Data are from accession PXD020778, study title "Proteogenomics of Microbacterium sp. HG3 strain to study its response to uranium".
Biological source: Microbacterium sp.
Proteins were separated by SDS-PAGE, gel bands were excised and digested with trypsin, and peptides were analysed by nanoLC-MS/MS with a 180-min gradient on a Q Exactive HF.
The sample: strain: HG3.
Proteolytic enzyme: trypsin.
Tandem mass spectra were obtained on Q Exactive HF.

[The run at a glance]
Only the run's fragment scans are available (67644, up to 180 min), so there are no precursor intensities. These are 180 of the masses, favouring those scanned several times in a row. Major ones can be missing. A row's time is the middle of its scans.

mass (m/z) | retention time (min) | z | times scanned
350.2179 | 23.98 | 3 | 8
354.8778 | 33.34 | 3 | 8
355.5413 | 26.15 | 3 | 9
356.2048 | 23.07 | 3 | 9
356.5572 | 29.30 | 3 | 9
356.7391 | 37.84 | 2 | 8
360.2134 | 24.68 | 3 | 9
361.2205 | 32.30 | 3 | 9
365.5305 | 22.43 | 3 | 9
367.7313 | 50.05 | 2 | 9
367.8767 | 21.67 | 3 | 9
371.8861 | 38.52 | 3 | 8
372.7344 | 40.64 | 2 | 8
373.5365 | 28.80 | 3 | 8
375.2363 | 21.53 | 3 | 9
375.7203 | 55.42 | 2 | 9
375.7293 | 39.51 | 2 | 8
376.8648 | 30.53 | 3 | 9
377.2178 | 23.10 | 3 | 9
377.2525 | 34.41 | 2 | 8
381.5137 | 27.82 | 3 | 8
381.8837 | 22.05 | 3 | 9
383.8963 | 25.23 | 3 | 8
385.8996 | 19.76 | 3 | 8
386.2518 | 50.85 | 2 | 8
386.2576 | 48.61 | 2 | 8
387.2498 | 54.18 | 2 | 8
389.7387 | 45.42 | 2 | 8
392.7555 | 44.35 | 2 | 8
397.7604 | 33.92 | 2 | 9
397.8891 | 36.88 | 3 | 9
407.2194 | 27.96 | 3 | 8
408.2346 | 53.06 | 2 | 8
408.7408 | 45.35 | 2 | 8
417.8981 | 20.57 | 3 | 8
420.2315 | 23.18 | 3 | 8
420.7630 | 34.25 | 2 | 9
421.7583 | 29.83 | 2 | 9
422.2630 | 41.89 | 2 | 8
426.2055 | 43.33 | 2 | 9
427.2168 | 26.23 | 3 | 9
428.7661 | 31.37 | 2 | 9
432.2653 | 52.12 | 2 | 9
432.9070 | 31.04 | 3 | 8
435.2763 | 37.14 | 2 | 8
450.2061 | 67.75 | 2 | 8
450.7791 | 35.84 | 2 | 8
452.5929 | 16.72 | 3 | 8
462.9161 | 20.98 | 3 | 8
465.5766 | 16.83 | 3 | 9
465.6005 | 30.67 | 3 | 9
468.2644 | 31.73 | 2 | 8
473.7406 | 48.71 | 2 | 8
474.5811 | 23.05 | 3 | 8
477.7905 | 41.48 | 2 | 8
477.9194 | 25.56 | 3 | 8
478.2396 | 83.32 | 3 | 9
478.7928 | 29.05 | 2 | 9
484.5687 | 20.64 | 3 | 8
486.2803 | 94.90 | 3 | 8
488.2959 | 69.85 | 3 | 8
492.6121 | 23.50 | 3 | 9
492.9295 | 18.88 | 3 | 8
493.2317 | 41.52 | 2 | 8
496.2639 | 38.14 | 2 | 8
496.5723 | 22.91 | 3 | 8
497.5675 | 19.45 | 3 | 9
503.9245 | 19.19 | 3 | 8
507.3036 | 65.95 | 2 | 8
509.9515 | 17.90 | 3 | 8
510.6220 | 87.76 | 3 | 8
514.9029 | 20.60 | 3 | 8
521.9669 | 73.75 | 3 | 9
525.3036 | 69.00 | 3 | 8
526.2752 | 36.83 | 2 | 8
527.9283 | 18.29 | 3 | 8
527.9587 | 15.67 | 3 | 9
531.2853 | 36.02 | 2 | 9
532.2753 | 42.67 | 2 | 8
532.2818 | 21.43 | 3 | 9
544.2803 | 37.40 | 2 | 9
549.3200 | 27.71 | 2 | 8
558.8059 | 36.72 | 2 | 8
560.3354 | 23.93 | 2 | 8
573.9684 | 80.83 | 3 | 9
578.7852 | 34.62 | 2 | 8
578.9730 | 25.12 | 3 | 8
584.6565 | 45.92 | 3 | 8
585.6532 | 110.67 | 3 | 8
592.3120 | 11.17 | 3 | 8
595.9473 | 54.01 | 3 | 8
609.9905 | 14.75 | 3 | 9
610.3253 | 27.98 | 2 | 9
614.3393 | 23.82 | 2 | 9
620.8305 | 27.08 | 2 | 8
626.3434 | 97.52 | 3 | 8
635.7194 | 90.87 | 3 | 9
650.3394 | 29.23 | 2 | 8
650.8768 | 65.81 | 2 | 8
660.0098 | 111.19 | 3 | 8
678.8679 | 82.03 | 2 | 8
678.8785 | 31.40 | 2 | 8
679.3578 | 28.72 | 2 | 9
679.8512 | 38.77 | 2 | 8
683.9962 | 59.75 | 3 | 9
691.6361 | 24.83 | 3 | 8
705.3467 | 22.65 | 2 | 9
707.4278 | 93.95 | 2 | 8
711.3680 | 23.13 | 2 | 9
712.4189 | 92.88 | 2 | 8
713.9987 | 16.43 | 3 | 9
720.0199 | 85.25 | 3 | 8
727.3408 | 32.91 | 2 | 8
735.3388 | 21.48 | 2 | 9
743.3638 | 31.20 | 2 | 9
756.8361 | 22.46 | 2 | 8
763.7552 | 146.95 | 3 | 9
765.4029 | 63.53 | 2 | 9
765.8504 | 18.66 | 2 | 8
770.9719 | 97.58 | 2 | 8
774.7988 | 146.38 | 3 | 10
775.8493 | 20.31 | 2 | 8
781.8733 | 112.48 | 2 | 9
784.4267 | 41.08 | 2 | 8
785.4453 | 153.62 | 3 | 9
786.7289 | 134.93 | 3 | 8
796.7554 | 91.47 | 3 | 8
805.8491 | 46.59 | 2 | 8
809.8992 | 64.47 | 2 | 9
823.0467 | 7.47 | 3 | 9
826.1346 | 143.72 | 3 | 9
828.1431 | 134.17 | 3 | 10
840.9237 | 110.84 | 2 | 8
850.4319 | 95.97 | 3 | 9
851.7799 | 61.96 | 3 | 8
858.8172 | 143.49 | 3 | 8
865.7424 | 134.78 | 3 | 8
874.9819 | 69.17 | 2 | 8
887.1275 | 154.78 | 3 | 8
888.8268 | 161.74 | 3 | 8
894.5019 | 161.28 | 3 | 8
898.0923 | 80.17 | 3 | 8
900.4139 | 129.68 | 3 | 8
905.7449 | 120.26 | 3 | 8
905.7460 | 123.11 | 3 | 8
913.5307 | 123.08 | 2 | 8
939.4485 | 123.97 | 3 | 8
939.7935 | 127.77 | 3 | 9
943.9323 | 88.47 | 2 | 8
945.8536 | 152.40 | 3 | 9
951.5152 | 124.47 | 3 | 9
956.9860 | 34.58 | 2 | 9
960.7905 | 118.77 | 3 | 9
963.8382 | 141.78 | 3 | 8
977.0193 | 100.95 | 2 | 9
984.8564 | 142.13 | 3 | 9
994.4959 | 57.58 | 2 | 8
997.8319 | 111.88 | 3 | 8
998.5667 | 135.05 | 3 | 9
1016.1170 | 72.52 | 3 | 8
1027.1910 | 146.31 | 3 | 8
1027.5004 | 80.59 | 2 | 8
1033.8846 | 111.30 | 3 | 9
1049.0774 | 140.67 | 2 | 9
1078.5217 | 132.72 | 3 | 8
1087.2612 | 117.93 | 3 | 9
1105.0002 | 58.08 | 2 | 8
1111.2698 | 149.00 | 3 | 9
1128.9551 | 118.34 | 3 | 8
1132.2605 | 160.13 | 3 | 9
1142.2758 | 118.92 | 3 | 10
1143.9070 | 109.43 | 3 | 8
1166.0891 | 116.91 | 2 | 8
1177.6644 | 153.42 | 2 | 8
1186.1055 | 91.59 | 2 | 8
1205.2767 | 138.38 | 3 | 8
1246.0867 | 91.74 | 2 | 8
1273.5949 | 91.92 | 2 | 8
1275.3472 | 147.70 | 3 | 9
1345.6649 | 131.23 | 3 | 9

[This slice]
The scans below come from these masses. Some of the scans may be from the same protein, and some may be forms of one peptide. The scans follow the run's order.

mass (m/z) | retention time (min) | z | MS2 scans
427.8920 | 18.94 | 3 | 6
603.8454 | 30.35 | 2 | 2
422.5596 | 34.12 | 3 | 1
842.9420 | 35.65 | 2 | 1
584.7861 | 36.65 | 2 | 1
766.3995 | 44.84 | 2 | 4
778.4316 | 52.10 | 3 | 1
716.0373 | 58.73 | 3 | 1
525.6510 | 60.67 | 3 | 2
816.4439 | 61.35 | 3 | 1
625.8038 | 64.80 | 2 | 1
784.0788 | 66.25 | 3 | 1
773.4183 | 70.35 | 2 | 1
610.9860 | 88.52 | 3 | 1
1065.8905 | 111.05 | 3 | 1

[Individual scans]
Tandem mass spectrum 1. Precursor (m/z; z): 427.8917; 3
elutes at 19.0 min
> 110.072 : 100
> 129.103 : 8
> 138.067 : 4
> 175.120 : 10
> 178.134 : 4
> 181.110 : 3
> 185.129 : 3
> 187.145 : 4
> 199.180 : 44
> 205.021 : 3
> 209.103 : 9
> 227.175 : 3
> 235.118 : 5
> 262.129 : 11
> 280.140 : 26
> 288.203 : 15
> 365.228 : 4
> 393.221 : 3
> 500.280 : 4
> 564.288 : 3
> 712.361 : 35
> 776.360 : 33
Best match: LLAAHPDM[+15.9949]EIR [near certain, 99%]
Peaks accounted for: 110.072 Imm-H | 199.180 a2 | 712.361 y6-64 | 776.360 y6 | 280.140 int(AAH) | 288.203 y2 | 175.120 y1 | 209.103 int(AH) | 235.118 int(HP) | 500.280 y4-64 | 564.288 y4 | 181.110 int(AH-28) | 185.129 int(LA) | 227.175 b2 | 393.221 int(LAAH)

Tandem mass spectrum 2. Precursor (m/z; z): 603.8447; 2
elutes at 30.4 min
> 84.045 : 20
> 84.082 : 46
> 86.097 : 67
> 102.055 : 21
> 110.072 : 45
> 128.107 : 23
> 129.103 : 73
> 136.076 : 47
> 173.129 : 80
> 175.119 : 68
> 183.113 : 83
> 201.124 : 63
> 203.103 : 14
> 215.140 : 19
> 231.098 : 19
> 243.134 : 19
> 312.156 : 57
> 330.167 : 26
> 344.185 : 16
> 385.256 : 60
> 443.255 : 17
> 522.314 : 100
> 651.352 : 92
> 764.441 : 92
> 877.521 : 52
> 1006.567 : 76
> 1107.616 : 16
Best match: VTELIEHPLR [near certain, 99%]
Peaks accounted for: 522.314 y4 | 764.441 y6 | 651.352 y5 | 183.113 b2-18 | 173.129 a2 | 1006.567 y8 | 175.119 y1 | 86.097 Imm-L/I | 201.124 b2 | 385.256 y3 | 312.156 b3-18 | 877.521 y7 | 110.072 Imm-H | 330.167 b3 | 102.055 Imm-E | 84.045 Imm-E-18 | 231.098 int(TE) | 215.140 int(EL-28) | 243.134 int(EL) | 443.255 b4 | 344.185 int(TEL) | 1107.616 y9 | 203.103 int(TE-28)

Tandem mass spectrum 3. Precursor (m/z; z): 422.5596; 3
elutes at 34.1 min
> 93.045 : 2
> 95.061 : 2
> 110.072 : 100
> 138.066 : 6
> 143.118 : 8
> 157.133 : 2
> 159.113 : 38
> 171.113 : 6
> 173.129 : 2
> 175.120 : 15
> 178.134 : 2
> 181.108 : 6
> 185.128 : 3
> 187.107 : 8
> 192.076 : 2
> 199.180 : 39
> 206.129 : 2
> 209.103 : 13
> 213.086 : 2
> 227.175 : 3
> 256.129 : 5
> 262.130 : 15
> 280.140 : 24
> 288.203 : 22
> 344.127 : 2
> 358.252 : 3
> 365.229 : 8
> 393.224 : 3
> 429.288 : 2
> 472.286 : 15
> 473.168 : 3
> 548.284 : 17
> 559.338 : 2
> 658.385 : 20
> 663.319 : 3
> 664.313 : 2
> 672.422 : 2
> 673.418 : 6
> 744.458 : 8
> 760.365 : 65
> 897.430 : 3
Compared with scan 1, this peptide measures about 16.00 Da lighter. The peaks in common include that scan's b2, y1 and y2. Shifted by that mass: scan 1's y4 to 548.284, y6 to 760.365.
Best match: LLAAHPDMEIR [near certain, 99%]
Peaks accounted for: 110.072 Imm-H | 760.365 y6 | 199.180 a2 | 280.140 int(AAH) | 288.203 y2 | 548.284 y4 | 175.120 y1 | 209.103 int(AH) | 181.108 int(AH-28) | 393.224 int(LAAH) | 227.175 b2 | 663.319 y5 | 473.168 int(PDME) | 897.430 y7 | 185.128 int(LA) | 157.133 int(LA-28) | 213.086 int(PD) | 344.127 int(PDM)

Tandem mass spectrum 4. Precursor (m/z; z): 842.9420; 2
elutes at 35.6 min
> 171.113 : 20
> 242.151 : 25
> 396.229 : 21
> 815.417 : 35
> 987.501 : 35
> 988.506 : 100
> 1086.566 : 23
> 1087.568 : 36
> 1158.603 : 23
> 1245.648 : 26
Best match: GLAAGASAVTAPSTHFAR [very likely, 90%]
Peaks accounted for: 987.501 y9 | 815.417 y7 | 242.151 b3 | 1086.566 y10 | 171.113 b2

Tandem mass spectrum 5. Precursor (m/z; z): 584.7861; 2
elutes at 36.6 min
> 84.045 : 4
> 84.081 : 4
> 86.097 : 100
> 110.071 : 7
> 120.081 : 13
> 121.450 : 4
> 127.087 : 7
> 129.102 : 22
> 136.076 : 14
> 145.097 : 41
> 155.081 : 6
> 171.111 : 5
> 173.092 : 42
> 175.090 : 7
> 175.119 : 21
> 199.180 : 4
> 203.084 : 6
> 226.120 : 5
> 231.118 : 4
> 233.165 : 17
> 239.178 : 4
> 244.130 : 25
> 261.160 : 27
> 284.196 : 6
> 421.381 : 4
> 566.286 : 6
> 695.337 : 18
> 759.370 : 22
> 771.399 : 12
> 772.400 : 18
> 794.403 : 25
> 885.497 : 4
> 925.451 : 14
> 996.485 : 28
Best match: TAAMVEVYER [near certain, 99%]
Peaks accounted for: 173.092 b2 | 145.097 a2 | 996.485 y8 | 794.403 y6 | 244.130 b3 | 175.119 y1 | 695.337 y5 | 925.451 y7 | 136.076 Imm-Y | 175.090 int(AM-28) | 203.084 int(AM) | 155.081 b2-18 | 566.286 y4 | 226.120 b3-18 | 231.118 int(MV) | 84.045 Imm-E-18

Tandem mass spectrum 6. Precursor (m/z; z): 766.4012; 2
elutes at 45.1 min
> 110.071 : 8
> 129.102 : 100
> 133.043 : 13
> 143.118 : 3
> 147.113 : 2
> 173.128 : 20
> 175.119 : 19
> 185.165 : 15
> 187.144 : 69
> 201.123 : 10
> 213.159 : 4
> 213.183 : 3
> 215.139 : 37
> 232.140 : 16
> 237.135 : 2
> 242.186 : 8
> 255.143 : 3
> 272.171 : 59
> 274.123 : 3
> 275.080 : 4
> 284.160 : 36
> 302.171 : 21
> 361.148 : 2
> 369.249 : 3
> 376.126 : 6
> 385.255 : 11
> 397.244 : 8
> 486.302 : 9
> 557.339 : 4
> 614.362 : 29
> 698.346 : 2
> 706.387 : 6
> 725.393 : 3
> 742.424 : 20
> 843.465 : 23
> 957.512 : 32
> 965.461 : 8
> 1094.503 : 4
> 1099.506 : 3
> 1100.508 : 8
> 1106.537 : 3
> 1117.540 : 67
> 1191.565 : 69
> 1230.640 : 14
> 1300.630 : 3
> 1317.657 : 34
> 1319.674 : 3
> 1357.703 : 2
Best match: TLSIC[+57.0215]NTQGATIPR [near certain, 99%]
Peaks accounted for: 187.144 a2 | 1117.540 y10 | 272.171 y2 | 215.139 b2 | 284.160 b3-18 | 1317.657 y12 | 957.512 y9 | 614.362 y6 | 843.465 y8 | 302.171 b3 | 742.424 y7 | 173.128 int(LS-28) | 175.119 y1 | 133.043 Imm-C(cam) | 385.255 y3 | 201.123 int(LS) | 486.302 y4 | 1100.508 y10-17 | 397.244 b4-18 | 376.126 int(C[+57.0215]NT) | 557.339 y5 | 275.080 int(C[+57.0215]N) | 725.393 y7-17 | 255.143 y2-17 | 274.123 int(IC[+57.0215]) | 1300.630 y12-17

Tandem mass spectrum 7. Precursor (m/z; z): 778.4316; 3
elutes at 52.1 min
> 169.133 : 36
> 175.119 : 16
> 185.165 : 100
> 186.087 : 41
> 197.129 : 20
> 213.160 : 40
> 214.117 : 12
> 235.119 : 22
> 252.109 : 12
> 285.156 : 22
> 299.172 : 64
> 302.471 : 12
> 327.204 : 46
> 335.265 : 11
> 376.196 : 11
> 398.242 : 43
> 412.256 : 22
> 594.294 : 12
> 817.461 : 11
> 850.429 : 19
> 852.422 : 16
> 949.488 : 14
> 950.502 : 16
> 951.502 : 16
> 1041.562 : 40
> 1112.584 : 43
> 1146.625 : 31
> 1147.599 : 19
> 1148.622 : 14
Best match: IVNALLYSPHLASHQTLVNSR [very likely, 90%]
Peaks accounted for: 185.165 a2 | 299.172 int(NAL) | 327.204 b3 | 398.242 b4 | 1112.584 y10 | 186.087 int(NA) | 213.160 b2 | 412.256 int(NALL) | 235.119 int(PH) | 285.156 int(VNA) | 175.119 y1 | 817.461 y7 | 376.196 y3

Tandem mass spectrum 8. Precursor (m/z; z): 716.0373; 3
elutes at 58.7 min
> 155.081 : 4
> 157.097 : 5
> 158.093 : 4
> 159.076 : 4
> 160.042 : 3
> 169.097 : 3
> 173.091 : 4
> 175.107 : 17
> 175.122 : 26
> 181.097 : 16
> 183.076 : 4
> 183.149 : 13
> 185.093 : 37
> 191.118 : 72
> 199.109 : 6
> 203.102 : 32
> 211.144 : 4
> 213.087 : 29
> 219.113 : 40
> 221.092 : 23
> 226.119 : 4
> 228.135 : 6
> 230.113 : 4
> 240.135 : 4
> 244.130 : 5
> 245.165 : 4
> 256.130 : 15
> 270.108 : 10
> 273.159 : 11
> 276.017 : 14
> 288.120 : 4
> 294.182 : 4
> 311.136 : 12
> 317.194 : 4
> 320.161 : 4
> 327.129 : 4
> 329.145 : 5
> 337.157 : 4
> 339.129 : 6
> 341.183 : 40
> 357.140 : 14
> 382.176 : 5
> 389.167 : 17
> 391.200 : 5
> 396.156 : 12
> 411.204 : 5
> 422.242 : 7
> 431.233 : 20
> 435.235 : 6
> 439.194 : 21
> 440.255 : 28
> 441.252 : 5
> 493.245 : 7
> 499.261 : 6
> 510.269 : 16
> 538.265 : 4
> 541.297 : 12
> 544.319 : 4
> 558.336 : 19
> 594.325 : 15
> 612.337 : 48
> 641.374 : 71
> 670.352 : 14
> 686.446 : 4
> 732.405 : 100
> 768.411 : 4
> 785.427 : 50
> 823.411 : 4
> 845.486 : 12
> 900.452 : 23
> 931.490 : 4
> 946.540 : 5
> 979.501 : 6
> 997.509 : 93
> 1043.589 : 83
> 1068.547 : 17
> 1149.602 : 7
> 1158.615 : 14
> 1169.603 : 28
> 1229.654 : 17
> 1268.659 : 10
Best match: AFYGVPDKVTAPDGSPINAAR [near certain, 99%]
Peaks accounted for: 997.509 y10 | 191.118 a2 | 641.374 y6 | 785.427 y8 | 612.337 int(PDKVTA) | 219.113 b2 | 341.183 int(PDK) | 1169.603 y12 | 175.122 y1 | 900.452 y9 | 439.194 b4 | 431.233 y4 | 1068.547 y11 | 510.269 a5 | 357.140 int(PDGS) | 541.297 int(PDKVT) | 1268.659 y13 | 270.108 int(PDG) | 1149.602 b11 | 979.501 y10-18 | 499.261 y10^2+ | 411.204 a4 | 382.176 b3 | 317.194 y3 | 544.319 y5 | 320.161 int(YGV) | 538.265 b5 | 768.411 y8-17 | 158.093 y1-17

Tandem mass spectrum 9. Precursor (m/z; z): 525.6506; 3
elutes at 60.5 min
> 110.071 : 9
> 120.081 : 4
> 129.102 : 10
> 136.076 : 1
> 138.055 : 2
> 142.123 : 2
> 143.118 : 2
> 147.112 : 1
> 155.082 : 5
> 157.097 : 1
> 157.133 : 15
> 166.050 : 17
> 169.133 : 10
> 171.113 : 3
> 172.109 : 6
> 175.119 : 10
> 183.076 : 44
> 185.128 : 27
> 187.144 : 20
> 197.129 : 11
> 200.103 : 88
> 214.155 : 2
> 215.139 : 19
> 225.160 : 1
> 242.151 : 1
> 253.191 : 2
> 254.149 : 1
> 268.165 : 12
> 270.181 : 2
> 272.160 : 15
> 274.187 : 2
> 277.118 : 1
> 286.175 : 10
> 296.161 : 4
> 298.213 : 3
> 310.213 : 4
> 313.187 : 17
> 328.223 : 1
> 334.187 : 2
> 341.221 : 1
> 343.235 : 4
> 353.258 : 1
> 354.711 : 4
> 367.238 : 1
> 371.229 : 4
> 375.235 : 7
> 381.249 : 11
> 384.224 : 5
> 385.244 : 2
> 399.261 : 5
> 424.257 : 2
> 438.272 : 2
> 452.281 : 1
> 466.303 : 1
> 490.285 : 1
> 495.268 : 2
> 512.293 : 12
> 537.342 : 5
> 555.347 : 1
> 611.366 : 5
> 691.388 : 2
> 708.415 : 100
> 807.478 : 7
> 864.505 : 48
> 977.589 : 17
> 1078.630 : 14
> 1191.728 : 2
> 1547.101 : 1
Best match: AQLALTLGVPVHTVR [near certain, 99%]
Peaks accounted for: 708.415 y6 | 200.103 b2 | 864.505 y8 | 183.076 b2-17 | 185.128 int(LA) | 187.144 int(LT-28) | 215.139 int(LT) | 977.589 y9 | 313.187 b3 | 157.133 int(LA-28) | 272.160 int(TLG) | 1078.630 y10 | 512.293 y4 | 268.165 int(ALT-18) | 197.129 int(VP) | 129.102 int(GV-28) | 286.175 int(ALT) | 175.119 y1 | 169.133 int(VP-28) | 110.071 Imm-H | 375.235 y3 | 807.478 y7 | 172.109 a2 | 384.224 b4 | 399.261 int(LALT) | 611.366 y5 | 354.711 y6^2+ | 296.161 b3-17 | 310.213 int(LTL-18) | 371.229 int(TLGV) | 298.213 int(LAL) | 171.113 int(LG) | 385.244 int(LTLG) | 691.388 y6-17 | 334.187 int(PVH) | 214.155 int(QL-28) | 274.187 y2 | 270.181 int(LGV) | 1191.728 y11 | 143.118 int(LG-28) | 495.268 y4-17 | 242.151 int(QL) | 157.097 int(GV) | 254.149 int(GVP) | 328.223 int(LTL)

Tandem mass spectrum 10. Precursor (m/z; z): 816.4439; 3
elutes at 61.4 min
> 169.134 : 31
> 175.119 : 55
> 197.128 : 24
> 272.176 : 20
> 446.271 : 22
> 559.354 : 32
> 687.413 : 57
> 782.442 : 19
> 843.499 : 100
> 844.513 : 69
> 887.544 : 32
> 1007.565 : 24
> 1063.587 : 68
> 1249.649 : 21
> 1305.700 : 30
Best match: M[+15.9949]KGVHVLPVYGGQGYGVQLSALR as its M+2 isotope [very likely, 85%]; or something unlisted [long shot, 15%]
Peaks accounted for: 843.499 y8 | 1063.587 y10 | 687.413 y6 | 175.119 y1 | 559.354 y5 | 169.134 int(PV-28) | 1305.700 y13 | 197.128 int(PV) | 446.271 y4

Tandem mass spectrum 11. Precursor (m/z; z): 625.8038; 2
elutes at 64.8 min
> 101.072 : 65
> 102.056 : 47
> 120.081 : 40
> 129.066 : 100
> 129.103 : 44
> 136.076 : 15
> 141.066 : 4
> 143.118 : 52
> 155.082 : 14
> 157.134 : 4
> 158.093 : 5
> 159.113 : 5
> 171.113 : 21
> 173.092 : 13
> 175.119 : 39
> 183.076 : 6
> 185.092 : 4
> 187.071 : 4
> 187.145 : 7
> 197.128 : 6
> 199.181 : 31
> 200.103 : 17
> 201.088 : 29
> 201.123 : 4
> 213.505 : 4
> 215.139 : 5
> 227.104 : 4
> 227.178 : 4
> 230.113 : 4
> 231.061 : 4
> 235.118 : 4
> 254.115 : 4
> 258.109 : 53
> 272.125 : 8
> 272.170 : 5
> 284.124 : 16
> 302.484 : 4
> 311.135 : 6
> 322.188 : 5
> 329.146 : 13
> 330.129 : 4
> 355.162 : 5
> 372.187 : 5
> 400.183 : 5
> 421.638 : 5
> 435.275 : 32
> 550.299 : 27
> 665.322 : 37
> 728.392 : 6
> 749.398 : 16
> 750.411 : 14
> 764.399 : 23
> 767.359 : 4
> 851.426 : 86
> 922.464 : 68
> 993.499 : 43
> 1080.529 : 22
Best match: GAEAASVDDLFR [near certain, 99%]
Peaks accounted for: 129.066 b2 | 851.426 y7 | 922.464 y8 | 101.072 a2 | 258.109 b3 | 102.056 Imm-E | 993.499 y9 | 120.081 Imm-F | 175.119 y1 | 665.322 y5 | 435.275 y3 | 201.088 int(AE) | 550.299 y4 | 764.399 y6 | 329.146 b4 | 173.092 int(AE-28) | 272.125 int(AEA) | 311.135 b4-18 | 183.076 int(AE-18) | 322.188 y2 | 400.183 b5 | 372.187 a5 | 158.093 y1-17 | 231.061 int(DD) | 230.113 a3 | 254.115 int(AEA-18) | 330.129 int(VDD)

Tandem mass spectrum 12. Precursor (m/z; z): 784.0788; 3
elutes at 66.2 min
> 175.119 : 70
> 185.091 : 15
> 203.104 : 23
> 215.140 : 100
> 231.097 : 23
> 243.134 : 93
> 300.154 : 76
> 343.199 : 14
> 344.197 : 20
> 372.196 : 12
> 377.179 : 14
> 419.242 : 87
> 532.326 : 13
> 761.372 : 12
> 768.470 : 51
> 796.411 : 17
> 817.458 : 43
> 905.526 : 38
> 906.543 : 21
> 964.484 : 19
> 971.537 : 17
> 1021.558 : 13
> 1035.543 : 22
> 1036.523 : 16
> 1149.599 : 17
Best match: LEGAYTLLAMHEDHPGLVVGAR as its M+1 isotope [very likely, 90%]
Peaks accounted for: 215.140 a2 | 243.134 b2 | 300.154 b3 | 175.119 y1 | 768.470 y8 | 905.526 y9 | 1149.599 y11

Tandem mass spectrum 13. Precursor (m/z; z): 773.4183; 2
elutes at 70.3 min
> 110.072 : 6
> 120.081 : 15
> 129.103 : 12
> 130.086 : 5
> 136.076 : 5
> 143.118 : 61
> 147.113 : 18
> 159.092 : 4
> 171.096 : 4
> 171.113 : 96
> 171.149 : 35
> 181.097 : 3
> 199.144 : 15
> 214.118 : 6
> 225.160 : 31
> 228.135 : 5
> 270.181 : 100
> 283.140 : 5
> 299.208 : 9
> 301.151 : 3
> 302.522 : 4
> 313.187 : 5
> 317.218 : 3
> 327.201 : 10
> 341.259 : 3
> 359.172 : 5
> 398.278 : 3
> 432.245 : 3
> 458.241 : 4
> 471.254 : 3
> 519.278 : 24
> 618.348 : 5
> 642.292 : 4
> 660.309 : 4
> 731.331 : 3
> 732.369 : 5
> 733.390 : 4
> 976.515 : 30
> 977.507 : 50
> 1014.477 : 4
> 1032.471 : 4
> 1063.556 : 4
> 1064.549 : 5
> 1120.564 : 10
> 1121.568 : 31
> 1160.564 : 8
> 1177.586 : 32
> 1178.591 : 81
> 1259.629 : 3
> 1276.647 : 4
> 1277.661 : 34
Best match: GIVVGGSPFNVSDAVK [near certain, 99%]
Peaks accounted for: 270.181 b3 | 171.113 b2 | 143.118 a2 | 171.149 int(VV-28) | 1177.586 y12 | 976.515 y9 | 519.278 y5 | 147.113 y1 | 199.144 int(VV) | 120.081 Imm-F | 129.103 y1-18 | 1120.564 y11 | 299.208 y3-18 | 1160.564 y12-17 | 214.118 int(NV) | 618.348 y6 | 359.172 int(PFN) | 313.187 int(VVGG) | 130.086 y1-17 | 283.140 int(NVS-18) | 458.241 int(PFNV) | 1276.647 y13 | 317.218 y3 | 1259.629 y13-17 | 301.151 int(NVS) | 432.245 y4

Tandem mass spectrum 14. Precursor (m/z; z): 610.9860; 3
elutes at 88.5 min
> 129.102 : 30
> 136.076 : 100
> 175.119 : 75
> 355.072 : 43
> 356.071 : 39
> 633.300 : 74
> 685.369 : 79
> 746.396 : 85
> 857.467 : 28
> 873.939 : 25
Best match: TDRLM[+15.9949]LLDTASLYFR [very likely, 90%]
Peaks accounted for: 136.076 Imm-Y | 746.396 b6 | 685.369 y5 | 175.119 y1 | 633.300 b5 | 857.467 y7

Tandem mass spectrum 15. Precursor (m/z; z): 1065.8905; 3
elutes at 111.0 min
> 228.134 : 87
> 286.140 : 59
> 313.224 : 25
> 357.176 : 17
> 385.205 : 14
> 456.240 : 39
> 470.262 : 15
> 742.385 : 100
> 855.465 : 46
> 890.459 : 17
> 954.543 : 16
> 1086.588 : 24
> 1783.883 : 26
Best match: AVGIDLGTTN[+0.9840]SVIAVWEAGEEKVIPNVEGAR [toss-up, 45%]; or AVGIDLGTTNSVIAVWEAGEEKVIPNVEGAR as its M+1 isotope [long shot, 15%]; or something unlisted [toss-up, 40%]
Peaks accounted for (best match): 742.385 y7 | 228.134 b3 | 286.140 int(GID) | 855.465 y8 | 456.240 b5 | 1783.883 y16 | 357.176 int(VEGA) | 954.543 y9 | 385.205 int(VGID)

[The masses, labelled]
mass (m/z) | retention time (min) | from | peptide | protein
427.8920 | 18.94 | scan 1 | LLAAHPDM[+15.9949]EIR | -
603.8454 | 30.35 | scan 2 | VTELIEHPLR | Dihydrolipoamide acetyltransferase component of pyruvate dehydrogenase complex (A0AAD3ZYM6)
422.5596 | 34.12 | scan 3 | LLAAHPDMEIR | -
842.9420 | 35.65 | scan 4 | GLAAGASAVTAPSTHFAR | a variant or close relative of Glycosyltransferase (A0ACD4B4W7)
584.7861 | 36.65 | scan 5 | TAAMVEVYER | Glycosyltransferase (A0ACD4B4W7)
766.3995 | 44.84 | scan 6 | TLSIC[+57.0215]NTQGATIPR | glmS
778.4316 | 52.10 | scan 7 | IVNALLYSPHLASHQTLVNSR | -
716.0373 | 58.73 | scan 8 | AFYGVPDKVTAPDGSPINAAR | 5'-3' exonuclease (A0AAD3X5B6)
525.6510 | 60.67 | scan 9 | AQLALTLGVPVHTVR | -
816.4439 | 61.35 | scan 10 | M[+15.9949]KGVHVLPVYGGQGYGVQLSALR as its M+2 isotope | -
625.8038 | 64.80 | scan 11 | GAEAASVDDLFR | -
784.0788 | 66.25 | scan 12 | LEGAYTLLAMHEDHPGLVVGAR as its M+1 isotope | glmS
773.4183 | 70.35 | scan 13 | GIVVGGSPFNVSDAVK | -
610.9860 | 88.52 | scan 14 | TDRLM[+15.9949]LLDTASLYFR | 5'-3' exonuclease (A0AAD3X5B6)
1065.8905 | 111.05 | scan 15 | AVGIDLGTTN[+0.9840]SVIAVWEAGEEKVIPNVEGAR (only a guess) | -

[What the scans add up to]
- Scans 4 and 5: 2 peptides of Glycosyltransferase (NMQ05_16690, A0ACD4B4W7, Microbacterium maritypicum) or of its close relatives.
- Scans 6 and 12: 2 peptides of Glutamine--fructose-6-phosphate aminotransferase [isomerizing] (glmS, A0A147F0D1, Microbacterium testaceum). These scans cover residues 156-177 and 372-385 of its 616 residues.
- Scans 8 and 14: 2 peptides of 5'-3' exonuclease (F6W70_10170, A0AAD3X5B6, Microbacterium maritypicum). These scans cover residues 2-37 of its 312 residues.